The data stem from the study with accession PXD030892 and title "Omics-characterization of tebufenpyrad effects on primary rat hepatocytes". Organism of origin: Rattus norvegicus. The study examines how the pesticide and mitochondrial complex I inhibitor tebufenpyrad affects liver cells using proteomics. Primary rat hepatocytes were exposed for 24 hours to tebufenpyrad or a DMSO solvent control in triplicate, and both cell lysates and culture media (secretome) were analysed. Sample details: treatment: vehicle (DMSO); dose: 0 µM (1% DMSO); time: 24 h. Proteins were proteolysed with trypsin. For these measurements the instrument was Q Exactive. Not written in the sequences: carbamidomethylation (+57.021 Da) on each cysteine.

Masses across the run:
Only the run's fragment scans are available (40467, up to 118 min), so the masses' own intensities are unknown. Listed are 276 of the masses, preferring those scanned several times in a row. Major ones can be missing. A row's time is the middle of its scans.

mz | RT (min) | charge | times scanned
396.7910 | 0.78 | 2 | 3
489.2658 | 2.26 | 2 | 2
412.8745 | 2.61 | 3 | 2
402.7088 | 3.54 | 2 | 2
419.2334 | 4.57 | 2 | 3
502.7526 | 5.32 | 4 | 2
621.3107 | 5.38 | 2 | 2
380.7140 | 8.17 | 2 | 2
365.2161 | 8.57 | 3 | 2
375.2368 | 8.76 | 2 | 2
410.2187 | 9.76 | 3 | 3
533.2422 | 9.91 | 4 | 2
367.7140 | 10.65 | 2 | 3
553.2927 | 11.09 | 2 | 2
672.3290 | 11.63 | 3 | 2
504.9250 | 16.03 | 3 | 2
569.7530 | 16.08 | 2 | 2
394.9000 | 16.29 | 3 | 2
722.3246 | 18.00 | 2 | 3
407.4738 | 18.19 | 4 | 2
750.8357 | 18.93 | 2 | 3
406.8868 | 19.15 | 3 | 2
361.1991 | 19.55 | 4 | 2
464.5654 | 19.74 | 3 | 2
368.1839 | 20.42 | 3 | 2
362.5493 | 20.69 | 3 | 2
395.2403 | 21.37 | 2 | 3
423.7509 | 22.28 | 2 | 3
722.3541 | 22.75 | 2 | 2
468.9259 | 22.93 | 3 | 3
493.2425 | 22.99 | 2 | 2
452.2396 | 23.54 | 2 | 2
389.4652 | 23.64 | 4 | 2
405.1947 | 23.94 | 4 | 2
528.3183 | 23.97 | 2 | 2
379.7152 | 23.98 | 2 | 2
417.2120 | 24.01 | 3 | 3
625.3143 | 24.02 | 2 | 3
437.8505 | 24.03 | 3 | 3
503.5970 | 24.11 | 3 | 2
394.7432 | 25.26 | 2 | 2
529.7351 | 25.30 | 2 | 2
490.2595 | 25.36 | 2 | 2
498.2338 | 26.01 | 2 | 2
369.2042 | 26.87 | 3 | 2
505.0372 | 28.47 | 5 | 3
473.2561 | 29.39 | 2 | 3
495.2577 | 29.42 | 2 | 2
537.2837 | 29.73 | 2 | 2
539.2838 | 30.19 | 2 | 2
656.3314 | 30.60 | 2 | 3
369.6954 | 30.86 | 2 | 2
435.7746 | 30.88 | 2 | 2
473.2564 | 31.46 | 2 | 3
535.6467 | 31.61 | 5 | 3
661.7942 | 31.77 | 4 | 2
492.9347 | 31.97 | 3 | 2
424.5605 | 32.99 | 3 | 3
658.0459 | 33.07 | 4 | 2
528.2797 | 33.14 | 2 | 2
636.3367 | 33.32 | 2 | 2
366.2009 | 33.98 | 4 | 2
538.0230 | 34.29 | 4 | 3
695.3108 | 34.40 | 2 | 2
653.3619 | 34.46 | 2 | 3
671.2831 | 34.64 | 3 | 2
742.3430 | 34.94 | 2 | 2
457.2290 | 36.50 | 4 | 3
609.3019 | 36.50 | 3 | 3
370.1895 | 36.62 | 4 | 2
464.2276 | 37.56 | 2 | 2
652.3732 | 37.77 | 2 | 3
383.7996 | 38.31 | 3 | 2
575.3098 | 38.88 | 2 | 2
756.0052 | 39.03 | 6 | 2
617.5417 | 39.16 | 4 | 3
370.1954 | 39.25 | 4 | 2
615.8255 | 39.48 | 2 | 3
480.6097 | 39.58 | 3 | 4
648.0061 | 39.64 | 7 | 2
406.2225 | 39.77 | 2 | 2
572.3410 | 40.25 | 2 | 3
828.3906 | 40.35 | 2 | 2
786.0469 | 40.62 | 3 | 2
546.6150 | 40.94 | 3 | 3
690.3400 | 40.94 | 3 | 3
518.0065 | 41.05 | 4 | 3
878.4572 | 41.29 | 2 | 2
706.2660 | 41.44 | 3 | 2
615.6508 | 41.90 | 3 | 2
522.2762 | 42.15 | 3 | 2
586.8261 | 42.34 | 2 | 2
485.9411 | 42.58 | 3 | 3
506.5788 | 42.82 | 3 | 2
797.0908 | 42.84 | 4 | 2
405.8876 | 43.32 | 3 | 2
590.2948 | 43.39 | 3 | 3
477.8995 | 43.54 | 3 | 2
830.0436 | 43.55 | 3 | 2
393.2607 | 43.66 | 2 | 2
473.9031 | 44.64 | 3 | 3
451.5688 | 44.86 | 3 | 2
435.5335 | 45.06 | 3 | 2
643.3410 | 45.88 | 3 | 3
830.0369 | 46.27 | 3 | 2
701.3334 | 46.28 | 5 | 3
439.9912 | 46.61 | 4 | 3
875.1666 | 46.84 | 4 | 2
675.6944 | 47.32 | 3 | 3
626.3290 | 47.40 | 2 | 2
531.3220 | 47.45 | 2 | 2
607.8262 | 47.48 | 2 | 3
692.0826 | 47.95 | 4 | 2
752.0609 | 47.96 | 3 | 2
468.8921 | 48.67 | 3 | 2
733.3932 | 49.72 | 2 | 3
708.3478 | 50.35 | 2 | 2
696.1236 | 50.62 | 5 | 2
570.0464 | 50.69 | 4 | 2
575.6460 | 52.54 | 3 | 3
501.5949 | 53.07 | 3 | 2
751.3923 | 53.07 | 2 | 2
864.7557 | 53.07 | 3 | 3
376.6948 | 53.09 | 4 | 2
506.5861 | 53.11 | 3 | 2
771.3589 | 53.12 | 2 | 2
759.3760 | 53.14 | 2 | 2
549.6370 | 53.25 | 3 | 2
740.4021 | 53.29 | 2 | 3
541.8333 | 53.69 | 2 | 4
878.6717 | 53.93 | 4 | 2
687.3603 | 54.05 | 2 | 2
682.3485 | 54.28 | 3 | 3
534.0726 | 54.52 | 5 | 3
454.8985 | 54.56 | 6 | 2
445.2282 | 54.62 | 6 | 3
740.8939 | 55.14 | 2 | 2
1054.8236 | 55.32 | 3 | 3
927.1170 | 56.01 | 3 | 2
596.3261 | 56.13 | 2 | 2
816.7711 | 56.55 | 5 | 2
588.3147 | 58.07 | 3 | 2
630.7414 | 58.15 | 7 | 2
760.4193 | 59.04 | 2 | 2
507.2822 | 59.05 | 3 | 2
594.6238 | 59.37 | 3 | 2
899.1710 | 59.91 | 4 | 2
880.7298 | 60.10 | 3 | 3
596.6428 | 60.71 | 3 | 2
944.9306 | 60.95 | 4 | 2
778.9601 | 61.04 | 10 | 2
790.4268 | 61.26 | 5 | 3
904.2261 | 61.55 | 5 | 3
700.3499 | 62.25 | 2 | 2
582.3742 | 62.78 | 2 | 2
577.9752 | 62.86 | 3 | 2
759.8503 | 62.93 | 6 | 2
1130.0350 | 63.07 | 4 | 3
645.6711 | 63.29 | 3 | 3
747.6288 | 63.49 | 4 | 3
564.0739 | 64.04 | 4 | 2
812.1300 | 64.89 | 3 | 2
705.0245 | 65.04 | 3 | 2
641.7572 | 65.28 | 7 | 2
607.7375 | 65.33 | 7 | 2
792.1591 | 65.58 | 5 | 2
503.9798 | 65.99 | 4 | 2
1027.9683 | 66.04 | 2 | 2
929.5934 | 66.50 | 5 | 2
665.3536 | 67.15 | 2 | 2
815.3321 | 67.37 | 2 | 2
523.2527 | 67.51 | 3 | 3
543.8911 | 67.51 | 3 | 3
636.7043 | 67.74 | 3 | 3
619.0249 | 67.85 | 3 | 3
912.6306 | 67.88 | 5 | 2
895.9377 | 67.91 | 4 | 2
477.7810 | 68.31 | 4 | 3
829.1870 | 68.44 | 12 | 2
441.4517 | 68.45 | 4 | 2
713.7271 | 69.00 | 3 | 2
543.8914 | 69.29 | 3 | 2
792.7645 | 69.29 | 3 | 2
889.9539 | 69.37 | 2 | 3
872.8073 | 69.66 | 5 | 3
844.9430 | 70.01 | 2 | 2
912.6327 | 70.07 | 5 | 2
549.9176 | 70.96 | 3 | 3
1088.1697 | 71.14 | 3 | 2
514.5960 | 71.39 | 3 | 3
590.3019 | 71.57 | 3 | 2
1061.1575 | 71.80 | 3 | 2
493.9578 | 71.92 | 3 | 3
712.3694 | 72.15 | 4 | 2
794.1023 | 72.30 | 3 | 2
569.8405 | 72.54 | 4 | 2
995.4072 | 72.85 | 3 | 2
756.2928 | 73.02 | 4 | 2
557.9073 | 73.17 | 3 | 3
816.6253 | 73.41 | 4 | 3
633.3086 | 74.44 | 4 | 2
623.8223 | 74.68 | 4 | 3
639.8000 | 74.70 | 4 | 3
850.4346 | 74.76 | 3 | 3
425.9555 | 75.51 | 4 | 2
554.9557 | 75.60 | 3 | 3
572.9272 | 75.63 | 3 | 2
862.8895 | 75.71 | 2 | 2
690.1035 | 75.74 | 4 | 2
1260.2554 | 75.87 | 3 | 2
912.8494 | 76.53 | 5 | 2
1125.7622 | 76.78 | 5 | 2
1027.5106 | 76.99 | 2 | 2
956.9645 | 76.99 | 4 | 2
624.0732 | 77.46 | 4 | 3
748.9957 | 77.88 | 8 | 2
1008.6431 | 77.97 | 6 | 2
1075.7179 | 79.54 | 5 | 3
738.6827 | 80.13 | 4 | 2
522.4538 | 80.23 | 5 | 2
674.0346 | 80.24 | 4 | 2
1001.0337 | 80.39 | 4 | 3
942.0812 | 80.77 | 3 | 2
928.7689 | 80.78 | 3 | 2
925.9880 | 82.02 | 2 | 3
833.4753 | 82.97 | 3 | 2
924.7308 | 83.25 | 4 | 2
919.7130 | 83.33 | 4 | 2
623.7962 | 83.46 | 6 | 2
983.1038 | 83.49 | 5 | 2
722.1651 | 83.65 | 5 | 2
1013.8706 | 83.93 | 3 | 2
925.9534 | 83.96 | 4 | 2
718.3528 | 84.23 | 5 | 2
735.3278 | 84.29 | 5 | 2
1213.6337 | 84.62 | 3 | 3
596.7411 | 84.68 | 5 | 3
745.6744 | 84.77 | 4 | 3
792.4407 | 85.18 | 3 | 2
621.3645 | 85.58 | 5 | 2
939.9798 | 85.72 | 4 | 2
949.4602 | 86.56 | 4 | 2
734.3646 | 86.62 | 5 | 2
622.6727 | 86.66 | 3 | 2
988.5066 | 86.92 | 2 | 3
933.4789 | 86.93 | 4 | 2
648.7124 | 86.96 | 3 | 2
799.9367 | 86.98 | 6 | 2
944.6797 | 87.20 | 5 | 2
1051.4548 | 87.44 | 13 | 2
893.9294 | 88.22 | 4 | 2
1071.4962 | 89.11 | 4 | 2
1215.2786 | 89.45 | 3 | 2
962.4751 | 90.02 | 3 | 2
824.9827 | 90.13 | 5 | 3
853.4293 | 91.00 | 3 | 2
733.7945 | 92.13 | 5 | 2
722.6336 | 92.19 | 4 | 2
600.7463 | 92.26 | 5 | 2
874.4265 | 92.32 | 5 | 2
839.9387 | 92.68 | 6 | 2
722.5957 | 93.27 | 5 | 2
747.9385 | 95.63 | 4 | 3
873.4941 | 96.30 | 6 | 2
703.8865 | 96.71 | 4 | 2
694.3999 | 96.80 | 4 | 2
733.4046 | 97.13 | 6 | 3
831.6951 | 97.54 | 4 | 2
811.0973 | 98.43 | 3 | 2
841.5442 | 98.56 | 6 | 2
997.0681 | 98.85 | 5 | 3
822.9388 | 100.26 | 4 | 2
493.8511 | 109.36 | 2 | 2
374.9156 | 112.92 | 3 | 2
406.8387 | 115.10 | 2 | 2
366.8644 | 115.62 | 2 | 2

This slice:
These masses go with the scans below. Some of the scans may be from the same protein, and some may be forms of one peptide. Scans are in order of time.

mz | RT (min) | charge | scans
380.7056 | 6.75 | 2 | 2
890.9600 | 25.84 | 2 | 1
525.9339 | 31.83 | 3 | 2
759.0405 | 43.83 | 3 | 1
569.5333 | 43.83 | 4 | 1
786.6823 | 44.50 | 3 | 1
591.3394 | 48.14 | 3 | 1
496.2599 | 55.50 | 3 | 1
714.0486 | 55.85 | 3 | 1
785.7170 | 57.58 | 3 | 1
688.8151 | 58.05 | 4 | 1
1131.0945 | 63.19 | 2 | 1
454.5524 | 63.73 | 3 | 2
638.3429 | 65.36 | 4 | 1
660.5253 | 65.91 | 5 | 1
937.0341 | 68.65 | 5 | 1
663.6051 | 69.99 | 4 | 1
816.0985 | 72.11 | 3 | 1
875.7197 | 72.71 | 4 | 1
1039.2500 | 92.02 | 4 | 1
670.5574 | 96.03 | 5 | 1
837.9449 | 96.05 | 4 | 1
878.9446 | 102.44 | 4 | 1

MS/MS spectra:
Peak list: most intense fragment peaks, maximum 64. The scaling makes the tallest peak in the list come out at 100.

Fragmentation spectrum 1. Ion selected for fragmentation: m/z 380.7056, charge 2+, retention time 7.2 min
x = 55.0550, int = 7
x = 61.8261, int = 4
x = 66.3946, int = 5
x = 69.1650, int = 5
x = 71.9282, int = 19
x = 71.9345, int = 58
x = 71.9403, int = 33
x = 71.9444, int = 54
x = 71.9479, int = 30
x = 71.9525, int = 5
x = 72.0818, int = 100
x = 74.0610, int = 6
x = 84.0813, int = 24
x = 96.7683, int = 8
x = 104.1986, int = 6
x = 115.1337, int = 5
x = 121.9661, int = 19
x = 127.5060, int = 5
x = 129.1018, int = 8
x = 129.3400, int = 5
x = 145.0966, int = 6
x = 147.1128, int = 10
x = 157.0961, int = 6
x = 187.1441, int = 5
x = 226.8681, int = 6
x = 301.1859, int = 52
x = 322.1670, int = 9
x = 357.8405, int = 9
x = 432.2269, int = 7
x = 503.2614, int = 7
Best match: VGTAMPGK
Confidence in the match: near certain
Alternatives: none close
Fragment annotation: 72.0818 = immonium V, 74.0610 = immonium T, 84.0813 = immonium K-NH3, 129.1018 = a2, 147.1128 = y1, 157.0961 = b2, 301.1859 = y3, 322.1670 = y7-H2O++, 432.2269 = y4, 503.2614 = y5

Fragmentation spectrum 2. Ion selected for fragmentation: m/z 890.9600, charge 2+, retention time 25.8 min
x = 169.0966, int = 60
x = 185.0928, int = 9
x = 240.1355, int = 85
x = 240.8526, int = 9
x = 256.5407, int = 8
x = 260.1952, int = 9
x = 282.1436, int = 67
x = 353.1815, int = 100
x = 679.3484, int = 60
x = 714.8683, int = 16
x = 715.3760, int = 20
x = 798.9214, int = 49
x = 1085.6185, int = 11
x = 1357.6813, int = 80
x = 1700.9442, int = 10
Best match: [Acetyl]-AAPAAPAAEEKGSEAQLK
Confidence in the match: very likely
Alternatives: none close
Fragment annotation: 169.0966 = internal AP, 185.0928 = b2, 240.1355 = internal APA, 260.1952 = y2, 282.1436 = b3, 353.1815 = b4, 679.3484 = y13++, 714.8683 = y14++, 715.3760 = y14++ isotope, 798.9214 = y16++, 1357.6813 = y13

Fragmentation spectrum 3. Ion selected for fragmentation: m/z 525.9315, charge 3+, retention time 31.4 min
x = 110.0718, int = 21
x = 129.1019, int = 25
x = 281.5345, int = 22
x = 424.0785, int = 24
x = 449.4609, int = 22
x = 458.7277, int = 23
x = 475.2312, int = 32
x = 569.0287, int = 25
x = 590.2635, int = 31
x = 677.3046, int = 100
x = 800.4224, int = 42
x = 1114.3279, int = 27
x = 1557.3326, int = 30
Best match: KLVTDENVSDNWR
Confidence in the match: very likely
Alternatives: none close
Fragment annotation: 590.2635 = y4, 677.3046 = y5, 800.4224 = b7

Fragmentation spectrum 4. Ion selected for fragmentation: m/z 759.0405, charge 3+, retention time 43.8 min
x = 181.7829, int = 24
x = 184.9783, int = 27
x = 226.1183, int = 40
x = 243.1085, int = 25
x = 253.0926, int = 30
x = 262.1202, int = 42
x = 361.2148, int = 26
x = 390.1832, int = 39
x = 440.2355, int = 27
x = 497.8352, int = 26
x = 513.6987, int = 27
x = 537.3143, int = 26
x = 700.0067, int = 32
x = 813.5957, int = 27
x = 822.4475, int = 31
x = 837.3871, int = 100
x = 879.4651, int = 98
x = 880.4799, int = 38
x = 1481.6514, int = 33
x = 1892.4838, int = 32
Best match: FNQVLHDIGENEGGIDKFSR
Confidence in the match: very likely
Alternatives: none close
Fragment annotation: 243.1085 = internal NQ, 253.0926 = internal HD, 262.1202 = b2, 390.1832 = b3, 440.2355 = y8++, 537.3143 = y4, 822.4475 = y7, 837.3871 = y15++, 879.4651 = y8

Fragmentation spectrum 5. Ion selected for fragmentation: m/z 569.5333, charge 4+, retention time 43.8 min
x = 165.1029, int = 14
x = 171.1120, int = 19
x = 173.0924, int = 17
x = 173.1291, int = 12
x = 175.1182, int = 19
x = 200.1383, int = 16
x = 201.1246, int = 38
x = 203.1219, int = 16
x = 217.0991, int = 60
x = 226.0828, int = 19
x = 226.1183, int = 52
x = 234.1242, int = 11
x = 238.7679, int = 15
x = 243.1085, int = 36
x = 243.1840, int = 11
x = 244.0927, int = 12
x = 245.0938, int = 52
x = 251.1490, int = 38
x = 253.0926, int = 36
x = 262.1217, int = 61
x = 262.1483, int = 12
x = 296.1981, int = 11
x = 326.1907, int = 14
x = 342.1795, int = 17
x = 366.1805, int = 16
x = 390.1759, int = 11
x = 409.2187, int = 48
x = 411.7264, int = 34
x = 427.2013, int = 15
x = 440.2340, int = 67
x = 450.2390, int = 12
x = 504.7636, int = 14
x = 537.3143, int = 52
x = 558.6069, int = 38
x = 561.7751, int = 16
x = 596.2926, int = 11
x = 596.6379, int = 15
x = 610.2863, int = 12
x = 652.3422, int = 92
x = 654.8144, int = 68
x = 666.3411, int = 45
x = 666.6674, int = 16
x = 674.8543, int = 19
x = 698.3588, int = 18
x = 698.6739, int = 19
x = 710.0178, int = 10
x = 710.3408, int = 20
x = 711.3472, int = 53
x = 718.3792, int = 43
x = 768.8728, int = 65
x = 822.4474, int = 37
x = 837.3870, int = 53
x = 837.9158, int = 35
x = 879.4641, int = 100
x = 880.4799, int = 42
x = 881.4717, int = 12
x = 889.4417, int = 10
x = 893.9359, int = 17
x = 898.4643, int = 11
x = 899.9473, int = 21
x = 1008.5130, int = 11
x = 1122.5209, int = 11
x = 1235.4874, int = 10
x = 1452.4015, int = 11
Same neutral mass as scan 4, in a different charge state and at about the same time. Shared peaks include that scan's b2, b3, y4, y7, y8, y8++ and y15++.
Best match: FNQVLHDIGENEGGIDKFSR
Confidence in the match: near certain
Alternatives: none close
Fragment annotation: 171.1120 = internal IG, 175.1182 = y1, 226.0828 = internal EN-H2O, 234.1242 = a2, 243.1085 = internal NQ, 244.0927 = internal EN, 245.0938 = b2-NH3, 251.1490 = internal LH, 253.0926 = internal HD, 262.1217 = b2, 262.1483 = y2, 342.1795 = internal NQV, 390.1759 = b3, 409.2187 = y3, 411.7264 = y7++, 440.2340 = y8++, 504.7636 = y9++, 537.3143 = y4, 558.6069 = y15+++, 561.7751 = y10++, 596.2926 = y16+++, 652.3422 = y5, 654.8144 = y12++, 710.0178 = y19+++, 711.3472 = y13++, 768.8728 = y14++, 822.4474 = y7, 837.3870 = y15++, 879.4641 = y8, 893.9359 = y16++, 1008.5130 = y9

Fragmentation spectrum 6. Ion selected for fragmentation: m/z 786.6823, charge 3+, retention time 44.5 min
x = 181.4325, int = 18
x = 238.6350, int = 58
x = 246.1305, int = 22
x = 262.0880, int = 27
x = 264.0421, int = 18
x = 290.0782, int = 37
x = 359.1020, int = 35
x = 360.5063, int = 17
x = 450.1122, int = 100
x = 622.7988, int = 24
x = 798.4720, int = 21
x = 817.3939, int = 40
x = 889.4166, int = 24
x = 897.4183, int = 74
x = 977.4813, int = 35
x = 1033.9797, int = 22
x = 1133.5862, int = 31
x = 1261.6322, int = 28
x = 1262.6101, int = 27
Best match: CECICPAGFQGVACEVTNRK as its M+2 isotope
Confidence in the match: very likely
Alternatives: none close
Fragment annotation: 262.0880 = a2, 290.0782 = b2, 450.1122 = b3, 622.7988 = y11-NH3++, 817.3939 = y15++, 889.4166 = y7-NH3, 897.4183 = y16++, 977.4813 = y8, 1033.9797 = y18++, 1133.5862 = y10, 1261.6322 = y11

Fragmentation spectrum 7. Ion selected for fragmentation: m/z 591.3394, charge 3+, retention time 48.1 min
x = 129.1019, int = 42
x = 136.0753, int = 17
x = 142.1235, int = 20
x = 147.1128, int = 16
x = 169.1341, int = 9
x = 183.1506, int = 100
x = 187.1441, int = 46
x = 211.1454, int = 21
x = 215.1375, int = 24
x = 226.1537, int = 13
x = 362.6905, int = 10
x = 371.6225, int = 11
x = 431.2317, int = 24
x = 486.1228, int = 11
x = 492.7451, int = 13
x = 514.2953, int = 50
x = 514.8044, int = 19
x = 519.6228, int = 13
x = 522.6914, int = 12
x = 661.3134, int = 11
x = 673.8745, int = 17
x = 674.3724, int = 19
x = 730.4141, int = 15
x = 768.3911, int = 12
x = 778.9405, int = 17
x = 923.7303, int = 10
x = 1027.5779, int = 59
Best match: LTPIGYVPKEDALNLK as its M+1 isotope
Confidence in the match: very likely
Alternatives: none close
Fragment annotation: 129.1019 = y1-H2O, 136.0753 = immonium Y, 147.1128 = y1, 183.1506 = internal PI-CO, 187.1441 = a2, 211.1454 = internal PI, 215.1375 = b2, 226.1537 = internal PK, 431.2317 = internal PIGY, 514.2953 = y9++, 673.8745 = y12++, 674.3724 = y12++ isotope, 730.4141 = y13++, 778.9405 = y14++, 1027.5779 = y9

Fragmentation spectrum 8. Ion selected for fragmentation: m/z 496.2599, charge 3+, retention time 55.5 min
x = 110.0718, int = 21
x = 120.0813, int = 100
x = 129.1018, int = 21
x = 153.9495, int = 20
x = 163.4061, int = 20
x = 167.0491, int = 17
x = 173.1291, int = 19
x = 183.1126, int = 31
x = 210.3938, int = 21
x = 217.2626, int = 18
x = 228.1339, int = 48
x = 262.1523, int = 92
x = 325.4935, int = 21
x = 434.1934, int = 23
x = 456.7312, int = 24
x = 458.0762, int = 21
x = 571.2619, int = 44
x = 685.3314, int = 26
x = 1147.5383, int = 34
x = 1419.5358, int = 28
Best match: LNLFSLDLHGDSR
Confidence in the match: very likely
Alternatives: none close
Fragment annotation: 110.0718 = immonium H, 120.0813 = immonium F, 228.1339 = b2, 262.1523 = y2, 434.1934 = y4, 456.7312 = y8++, 571.2619 = y5

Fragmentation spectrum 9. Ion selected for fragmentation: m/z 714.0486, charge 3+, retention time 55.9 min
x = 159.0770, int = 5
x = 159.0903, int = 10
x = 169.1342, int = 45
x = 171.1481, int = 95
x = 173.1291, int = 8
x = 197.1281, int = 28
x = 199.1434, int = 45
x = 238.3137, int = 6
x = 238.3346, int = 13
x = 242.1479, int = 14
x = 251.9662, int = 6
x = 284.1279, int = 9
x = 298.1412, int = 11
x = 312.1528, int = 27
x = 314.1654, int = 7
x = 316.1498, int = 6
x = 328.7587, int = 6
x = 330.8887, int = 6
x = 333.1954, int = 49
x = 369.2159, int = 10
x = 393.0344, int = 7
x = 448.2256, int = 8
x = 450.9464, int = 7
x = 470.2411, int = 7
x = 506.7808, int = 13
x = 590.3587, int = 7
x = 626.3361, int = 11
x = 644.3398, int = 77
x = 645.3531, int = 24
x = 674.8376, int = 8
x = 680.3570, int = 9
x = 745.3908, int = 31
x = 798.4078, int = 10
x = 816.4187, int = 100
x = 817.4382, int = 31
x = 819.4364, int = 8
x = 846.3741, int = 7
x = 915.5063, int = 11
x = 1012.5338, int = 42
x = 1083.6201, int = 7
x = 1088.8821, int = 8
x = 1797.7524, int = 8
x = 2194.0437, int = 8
Best match: VVDSLQLTASNPVATPVDWK
Confidence in the match: very likely
Alternatives: none close
Fragment annotation: 159.0770 = internal AS, 159.0903 = immonium W, 169.1342 = internal PV-CO, 171.1481 = a2, 197.1281 = internal PV, 199.1434 = b2, 242.1479 = internal LQ, 298.1412 = internal DSL-H2O, 314.1654 = b3, 316.1498 = internal DSL, 333.1954 = y2, 369.2159 = internal PVAT, 448.2256 = y3, 506.7808 = y9++, 626.3361 = y5-H2O, 644.3398 = y5, 745.3908 = y6, 798.4078 = y7-H2O, 816.4187 = y7, 915.5063 = y8, 1012.5338 = y9

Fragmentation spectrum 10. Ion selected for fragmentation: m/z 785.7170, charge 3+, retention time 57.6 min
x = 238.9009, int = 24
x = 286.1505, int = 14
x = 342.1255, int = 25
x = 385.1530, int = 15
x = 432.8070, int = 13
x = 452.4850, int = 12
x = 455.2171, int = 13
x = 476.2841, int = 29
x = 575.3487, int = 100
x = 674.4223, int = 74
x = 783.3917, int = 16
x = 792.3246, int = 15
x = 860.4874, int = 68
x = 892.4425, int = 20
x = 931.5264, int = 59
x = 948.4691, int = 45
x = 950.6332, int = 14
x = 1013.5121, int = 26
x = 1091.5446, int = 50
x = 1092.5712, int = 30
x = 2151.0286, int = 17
Best match: QKCQTYPDEICAWVVVTTR as its M+1 isotope
Confidence in the match: very likely
Alternatives: none close
Fragment annotation: 342.1255 = internal PDE, 476.2841 = y4, 575.3487 = y5, 674.4223 = y6, 792.3246 = b6-NH3, 860.4874 = y7, 931.5264 = y8

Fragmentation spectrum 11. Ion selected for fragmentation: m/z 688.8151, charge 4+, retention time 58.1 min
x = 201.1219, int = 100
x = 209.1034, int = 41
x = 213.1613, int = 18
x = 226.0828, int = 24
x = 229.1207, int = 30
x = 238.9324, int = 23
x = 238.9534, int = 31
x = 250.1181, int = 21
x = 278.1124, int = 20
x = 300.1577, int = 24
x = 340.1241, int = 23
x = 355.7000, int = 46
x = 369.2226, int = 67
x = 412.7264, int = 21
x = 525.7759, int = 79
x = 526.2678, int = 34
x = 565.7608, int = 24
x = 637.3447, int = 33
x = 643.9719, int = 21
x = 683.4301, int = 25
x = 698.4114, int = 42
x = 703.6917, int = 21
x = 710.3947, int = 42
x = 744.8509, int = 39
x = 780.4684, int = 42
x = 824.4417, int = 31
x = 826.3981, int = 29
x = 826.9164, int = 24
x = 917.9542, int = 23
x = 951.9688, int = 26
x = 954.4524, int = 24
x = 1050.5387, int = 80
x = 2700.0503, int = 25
Best match: ENNNVNYDWIHWDPENPYKFR as its M+2 isotope
Confidence in the match: likely
Alternatives: ENNNVN[Deamidated]YDWIHWDPENPYKFR as its M+1 isotope [long shot]; ENNN[Deamidated]VNYDWIHWDPENPYKFR as its M+1 isotope [long shot]
Deamidation and a 13C precursor both add about 1 Da.
Fragment annotation for the first candidate: 226.0828 = b2-H2O, 340.1241 = b3-H2O, 355.7000 = y5++, 412.7264 = y6++, 525.7759 = y8++, 710.3947 = y5, 744.8509 = y11++, 824.4417 = y6, 951.9688 = y14++, 1050.5387 = y8

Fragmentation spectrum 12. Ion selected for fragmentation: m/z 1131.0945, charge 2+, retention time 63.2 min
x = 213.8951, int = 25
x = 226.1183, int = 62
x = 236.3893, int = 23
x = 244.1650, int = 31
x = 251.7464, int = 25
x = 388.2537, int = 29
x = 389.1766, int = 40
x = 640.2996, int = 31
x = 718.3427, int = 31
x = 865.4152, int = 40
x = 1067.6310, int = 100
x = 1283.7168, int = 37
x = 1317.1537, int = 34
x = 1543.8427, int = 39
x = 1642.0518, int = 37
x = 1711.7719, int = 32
Best match: ITDPQYFLDTPQQAAAILQK
Confidence in the match: very likely
Alternatives: none close
Fragment annotation: 226.1183 = internal PQ, 388.2537 = y3, 718.3427 = b6, 865.4152 = b7, 1067.6310 = y10, 1283.7168 = y12, 1543.8427 = y14

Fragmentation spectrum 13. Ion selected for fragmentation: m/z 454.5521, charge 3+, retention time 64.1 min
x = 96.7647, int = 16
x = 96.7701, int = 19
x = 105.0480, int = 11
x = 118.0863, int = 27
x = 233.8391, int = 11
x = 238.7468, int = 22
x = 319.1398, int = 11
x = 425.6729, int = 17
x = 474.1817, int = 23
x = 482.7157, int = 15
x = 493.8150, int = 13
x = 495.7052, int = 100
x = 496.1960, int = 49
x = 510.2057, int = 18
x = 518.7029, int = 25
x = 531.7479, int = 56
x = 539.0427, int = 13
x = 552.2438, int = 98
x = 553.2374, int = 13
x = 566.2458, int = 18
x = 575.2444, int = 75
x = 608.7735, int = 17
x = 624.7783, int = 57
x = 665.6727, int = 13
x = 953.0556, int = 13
Best match: no peptide assigned

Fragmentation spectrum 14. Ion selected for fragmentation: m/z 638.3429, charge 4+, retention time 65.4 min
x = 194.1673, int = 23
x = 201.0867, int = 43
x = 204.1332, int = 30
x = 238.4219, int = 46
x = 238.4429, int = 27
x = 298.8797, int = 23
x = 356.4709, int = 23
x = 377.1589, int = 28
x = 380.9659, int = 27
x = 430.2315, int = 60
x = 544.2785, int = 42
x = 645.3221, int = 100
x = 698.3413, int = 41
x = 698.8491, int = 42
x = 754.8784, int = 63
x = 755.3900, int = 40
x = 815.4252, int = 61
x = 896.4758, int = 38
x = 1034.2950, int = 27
Best match: LAKEEGWLAEHMLILGITNPEGK as its M+1 isotope
Confidence in the match: very likely
Alternatives: none close
Fragment annotation: 201.0867 = internal AE, 204.1332 = y2, 430.2315 = y4, 544.2785 = y5, 645.3221 = y6, 698.3413 = b12++, 698.8491 = b12++ isotope, 754.8784 = b13++, 815.4252 = y8, 896.4758 = b16++

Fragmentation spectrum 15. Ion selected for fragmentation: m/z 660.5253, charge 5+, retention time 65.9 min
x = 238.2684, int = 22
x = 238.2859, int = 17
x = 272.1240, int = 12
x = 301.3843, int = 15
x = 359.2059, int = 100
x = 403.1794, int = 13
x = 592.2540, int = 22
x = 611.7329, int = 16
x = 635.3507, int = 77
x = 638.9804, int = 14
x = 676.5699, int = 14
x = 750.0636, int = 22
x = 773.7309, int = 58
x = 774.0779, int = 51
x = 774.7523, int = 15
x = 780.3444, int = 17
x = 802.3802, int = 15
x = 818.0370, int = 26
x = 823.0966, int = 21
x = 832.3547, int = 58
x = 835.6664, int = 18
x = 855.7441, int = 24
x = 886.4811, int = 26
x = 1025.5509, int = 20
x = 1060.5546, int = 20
Best match: LDHSTDYFAEAFEHNGRPYSLLVYIPSR as its M+1 isotope
Confidence in the match: toss-up
Alternatives: LDHSTDYFAEAFEHN[Deamidated]GRPYSLLVYIPSR [long shot]
Deamidation and a 13C precursor both add about 1 Da.
Fragment annotation for the first candidate: 272.1240 = internal AEA, 359.2059 = y3, 635.3507 = y5, 750.0636 = y19+++, 773.7309 = y20+++, 832.3547 = b7, 886.4811 = y15++

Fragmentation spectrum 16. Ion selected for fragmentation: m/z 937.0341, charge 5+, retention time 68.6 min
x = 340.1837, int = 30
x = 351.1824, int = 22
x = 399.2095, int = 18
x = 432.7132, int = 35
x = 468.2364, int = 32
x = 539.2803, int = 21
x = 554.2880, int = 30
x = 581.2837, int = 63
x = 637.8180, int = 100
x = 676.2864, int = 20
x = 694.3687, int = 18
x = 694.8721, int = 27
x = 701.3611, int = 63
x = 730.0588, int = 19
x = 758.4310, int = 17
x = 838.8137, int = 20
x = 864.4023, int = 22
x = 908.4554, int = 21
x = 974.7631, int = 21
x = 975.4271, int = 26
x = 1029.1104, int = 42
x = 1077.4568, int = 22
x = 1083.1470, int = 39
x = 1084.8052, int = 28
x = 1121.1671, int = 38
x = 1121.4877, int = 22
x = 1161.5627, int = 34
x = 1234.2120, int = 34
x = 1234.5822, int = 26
Best match: not identified

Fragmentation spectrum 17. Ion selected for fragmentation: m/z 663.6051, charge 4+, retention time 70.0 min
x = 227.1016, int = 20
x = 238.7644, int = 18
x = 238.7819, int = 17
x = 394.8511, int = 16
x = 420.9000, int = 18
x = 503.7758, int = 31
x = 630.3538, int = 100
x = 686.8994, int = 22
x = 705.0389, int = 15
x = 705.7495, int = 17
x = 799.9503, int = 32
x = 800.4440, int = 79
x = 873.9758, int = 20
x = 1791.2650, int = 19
Best match: FSANVSWLFPELPGVPERLHAAGR as its M+1 isotope
Confidence in the match: toss-up
Alternatives: none close
Fragment annotation: 227.1016 = internal PE, 503.7758 = y9++, 630.3538 = y12++, 686.8994 = y13++, 799.9503 = y15++

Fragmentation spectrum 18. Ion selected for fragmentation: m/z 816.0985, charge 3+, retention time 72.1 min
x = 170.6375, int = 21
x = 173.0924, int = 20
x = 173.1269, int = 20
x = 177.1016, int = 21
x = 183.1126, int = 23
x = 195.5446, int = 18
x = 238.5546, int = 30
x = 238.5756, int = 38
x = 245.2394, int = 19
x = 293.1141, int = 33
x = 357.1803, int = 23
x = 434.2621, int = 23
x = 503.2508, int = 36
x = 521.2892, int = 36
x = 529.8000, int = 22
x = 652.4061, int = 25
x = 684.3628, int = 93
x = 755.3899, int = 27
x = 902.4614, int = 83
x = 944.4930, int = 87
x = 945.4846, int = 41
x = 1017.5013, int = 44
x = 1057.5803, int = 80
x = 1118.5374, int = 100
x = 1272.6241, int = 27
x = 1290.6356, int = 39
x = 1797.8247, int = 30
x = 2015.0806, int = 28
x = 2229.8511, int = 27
Best match: LKAEPLYELVTATDFAYSSTVK
Confidence in the match: near certain
Alternatives: none close
Fragment annotation: 173.0924 = internal TA, 293.1141 = internal YE, 434.2621 = y4, 503.2508 = internal EPLY, 521.2892 = y5, 652.4061 = b6, 684.3628 = y6, 755.3899 = y7, 902.4614 = y8, 944.4930 = b8, 945.4846 = y17-H2O++, 1017.5013 = y9, 1057.5803 = b9, 1118.5374 = y10, 1272.6241 = y12-H2O, 1290.6356 = y12

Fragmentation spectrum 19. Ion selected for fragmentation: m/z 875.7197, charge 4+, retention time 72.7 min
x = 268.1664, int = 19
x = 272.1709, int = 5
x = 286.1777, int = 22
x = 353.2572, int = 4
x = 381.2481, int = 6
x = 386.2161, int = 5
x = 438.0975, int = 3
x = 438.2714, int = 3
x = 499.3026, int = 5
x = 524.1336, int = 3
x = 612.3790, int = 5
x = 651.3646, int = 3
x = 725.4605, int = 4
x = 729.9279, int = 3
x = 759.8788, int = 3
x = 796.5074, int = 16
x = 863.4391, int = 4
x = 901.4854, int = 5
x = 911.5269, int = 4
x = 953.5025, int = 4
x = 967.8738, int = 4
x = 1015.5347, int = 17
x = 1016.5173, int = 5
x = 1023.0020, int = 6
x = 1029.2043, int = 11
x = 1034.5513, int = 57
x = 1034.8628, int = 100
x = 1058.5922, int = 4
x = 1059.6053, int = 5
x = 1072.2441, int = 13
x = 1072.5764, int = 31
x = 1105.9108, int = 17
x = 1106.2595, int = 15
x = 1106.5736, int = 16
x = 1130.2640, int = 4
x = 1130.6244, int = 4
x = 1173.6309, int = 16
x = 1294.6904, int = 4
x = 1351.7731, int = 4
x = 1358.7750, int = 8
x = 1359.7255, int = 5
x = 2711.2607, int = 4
Best match: LATLGGSQALGLDREIGNFEVGKDFDALLINPR
Confidence in the match: very likely
Alternatives: none close
Fragment annotation: 268.1664 = b3-H2O, 272.1709 = y2, 286.1777 = b3, 381.2481 = b4-H2O, 386.2161 = y3, 438.2714 = b5-H2O, 499.3026 = y4, 612.3790 = y5, 651.3646 = y11++, 725.4605 = y6, 796.5074 = y7, 863.4391 = y23+++, 911.5269 = y8, 1015.5347 = y28+++, 1034.5513 = y29+++, 1058.5922 = y9, 1072.2441 = y30+++, 1072.5764 = y30+++ isotope, 1105.9108 = y31+++, 1173.6309 = y10, 1294.6904 = y23++

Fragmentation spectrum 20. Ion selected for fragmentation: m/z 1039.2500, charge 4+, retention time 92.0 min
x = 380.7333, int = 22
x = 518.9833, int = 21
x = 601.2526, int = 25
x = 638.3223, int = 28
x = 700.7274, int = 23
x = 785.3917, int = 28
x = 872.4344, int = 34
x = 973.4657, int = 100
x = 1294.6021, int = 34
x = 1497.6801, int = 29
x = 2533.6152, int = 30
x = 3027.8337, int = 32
Best match: IKDLGYNCIQLMAIMEHAYYASFGYQVTSFFAASSR as its M+1 isotope
Confidence in the match: toss-up
Alternatives: none close
Fragment annotation: 638.3223 = y6, 785.3917 = y7, 872.4344 = y8, 973.4657 = y9

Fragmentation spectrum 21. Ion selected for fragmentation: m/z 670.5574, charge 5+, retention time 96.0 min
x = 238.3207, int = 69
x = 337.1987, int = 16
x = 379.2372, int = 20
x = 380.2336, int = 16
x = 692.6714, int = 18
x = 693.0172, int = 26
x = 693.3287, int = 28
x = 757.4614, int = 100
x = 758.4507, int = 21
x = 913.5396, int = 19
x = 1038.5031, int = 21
Best match: HTDDPDRNKDQLLELIGDVIFGVPSVIVSR as its M+1 isotope
Confidence in the match: toss-up
Alternatives: none close
Fragment annotation: 379.2372 = y7++, 692.6714 = b18+++, 757.4614 = y7, 913.5396 = y9, 1038.5031 = b18++

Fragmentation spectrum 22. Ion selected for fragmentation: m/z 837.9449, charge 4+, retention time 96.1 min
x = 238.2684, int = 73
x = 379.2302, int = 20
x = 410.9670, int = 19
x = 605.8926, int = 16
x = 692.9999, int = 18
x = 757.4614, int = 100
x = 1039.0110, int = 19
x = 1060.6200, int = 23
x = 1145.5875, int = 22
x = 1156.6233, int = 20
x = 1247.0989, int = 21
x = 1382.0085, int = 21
Best match: HTDDPDRNKDQLLELIGDVIFGVPSVIVSR as its M+1 isotope
Confidence in the match: toss-up
Alternatives: HTDDPDRN[Deamidated]KDQLLELIGDVIFGVPSVIVSR [long shot]
Deamidation and a 13C precursor both add about 1 Da.
Fragment annotation for the first candidate: 379.2302 = y7++, 757.4614 = y7, 1060.6200 = y10

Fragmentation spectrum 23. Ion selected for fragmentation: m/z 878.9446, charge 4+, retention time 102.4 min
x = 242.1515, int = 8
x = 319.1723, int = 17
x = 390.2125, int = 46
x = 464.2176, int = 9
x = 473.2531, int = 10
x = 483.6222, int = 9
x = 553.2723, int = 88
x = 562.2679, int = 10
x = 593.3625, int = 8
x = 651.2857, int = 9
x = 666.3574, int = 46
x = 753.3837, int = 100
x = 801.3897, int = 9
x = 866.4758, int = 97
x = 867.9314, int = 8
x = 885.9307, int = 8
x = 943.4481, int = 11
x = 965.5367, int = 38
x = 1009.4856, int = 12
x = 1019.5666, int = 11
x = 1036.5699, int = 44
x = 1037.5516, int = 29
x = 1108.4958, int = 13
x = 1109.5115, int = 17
Best match: EKM[Oxidation]TQIM[Oxidation]FEAFNTPAMYVAIQAVLSLYASGR
Confidence in the match: long shot
Alternatives: EKMTQIM[Oxidation]FEAFNTPAM[Oxidation]YVAIQAVLSLYASGR [long shot]; EKM[Oxidation]TQIMFEAFNTPAM[Oxidation]YVAIQAVLSLYASGR [long shot]
The doubt is over which residue is modified.
Fragment annotation for the first candidate: 242.1515 = internal QI, 319.1723 = y3, 390.2125 = y4, 553.2723 = y5, 562.2679 = internal PAMYV, 666.3574 = y6, 753.3837 = y7, 866.4758 = y8, 965.5367 = y9, 1019.5666 = y10-NH3, 1036.5699 = y10, 1109.5115 = b19-H2O++

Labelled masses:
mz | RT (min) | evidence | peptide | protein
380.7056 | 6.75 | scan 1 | VGTAMPGK | Gbe1
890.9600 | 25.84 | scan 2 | [Acetyl]-AAPAAPAAEEKGSEAQLK | Gbe1
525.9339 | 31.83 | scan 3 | KLVTDENVSDNWR | Acp1
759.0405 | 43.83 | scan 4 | FNQVLHDIGENEGGIDKFSR | Gbe1
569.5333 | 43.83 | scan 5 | FNQVLHDIGENEGGIDKFSR | Gbe1
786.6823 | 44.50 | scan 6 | CECICPAGFQGVACEVTNRK as its M+2 isotope | C8b
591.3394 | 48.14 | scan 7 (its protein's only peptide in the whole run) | LTPIGYVPKEDALNLK as its M+1 isotope | Pck1 (rests on one peptide)
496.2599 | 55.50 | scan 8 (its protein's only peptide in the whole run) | LNLFSLDLHGDSR | Ces1e (rests on one peptide)
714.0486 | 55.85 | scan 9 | VVDSLQLTASNPVATPVDWK | Prdx6
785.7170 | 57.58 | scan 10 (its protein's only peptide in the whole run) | QKCQTYPDEICAWVVVTTR as its M+1 isotope | Urinary protein 2 (P81828) (rests on one peptide)
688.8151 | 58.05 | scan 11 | ENNNVNYDWIHWDPENPYKFR as its M+2 isotope (uncertain) | Gbe1
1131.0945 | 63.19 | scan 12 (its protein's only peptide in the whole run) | ITDPQYFLDTPQQAAAILQK | Hyi (rests on one peptide)
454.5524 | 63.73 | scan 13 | not assigned | -
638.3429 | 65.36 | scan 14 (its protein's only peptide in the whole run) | LAKEEGWLAEHMLILGITNPEGK as its M+1 isotope | Pck1 (rests on one peptide)
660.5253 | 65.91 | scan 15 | LDHSTDYFAEAFEHNGRPYSLLVYIPSR as its M+1 isotope (only a guess) | Gbe1, if the peptide is right
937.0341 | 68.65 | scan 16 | not assigned | -
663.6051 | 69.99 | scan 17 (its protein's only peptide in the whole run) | FSANVSWLFPELPGVPERLHAAGR as its M+1 isotope (uncertain) | Hyi, if the peptide is right (rests on one peptide)
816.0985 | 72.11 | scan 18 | LKAEPLYELVTATDFAYSSTVK | C8b
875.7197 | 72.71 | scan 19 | LATLGGSQALGLDREIGNFEVGKDFDALLINPR | Gda
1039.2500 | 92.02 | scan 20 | IKDLGYNCIQLMAIMEHAYYASFGYQVTSFFAASSR as its M+1 isotope (uncertain) | Gbe1, if the peptide is right
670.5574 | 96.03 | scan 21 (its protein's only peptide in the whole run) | HTDDPDRNKDQLLELIGDVIFGVPSVIVSR as its M+1 isotope (uncertain) | Ces1e, if the peptide is right (rests on one peptide)
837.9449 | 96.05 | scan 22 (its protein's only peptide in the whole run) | HTDDPDRNKDQLLELIGDVIFGVPSVIVSR as its M+1 isotope (only a guess) | Ces1e, if the peptide is right (rests on one peptide)
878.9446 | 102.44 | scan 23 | EKM[Oxidation]TQIM[Oxidation]FEAFNTPAMYVAIQAVLSLYASGR (site uncertain) | a variant or close relative of Actb

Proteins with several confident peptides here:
- Scans 1, 2, 4, 5 and 11: 4 peptides of 1,4-alpha-glucan branching enzyme (Gbe1, A0A0G2JTB2). These scans cover residues 2-19, 52-71, 167-187 and 663-670 of its 727 residues. Scans 15 and 20 may belong here too.
- Scans 6 and 18: 2 peptides of Complement component C8 beta chain (C8b, P55314). These scans cover residues 464-485 and 520-539 of its 589 residues.
- Scans 7 and 14: 2 peptides of Phosphoenolpyruvate carboxykinase, cytosolic [GTP] (Pck1, P07379). These scans cover residues 254-276 and 552-567 of its 622 residues.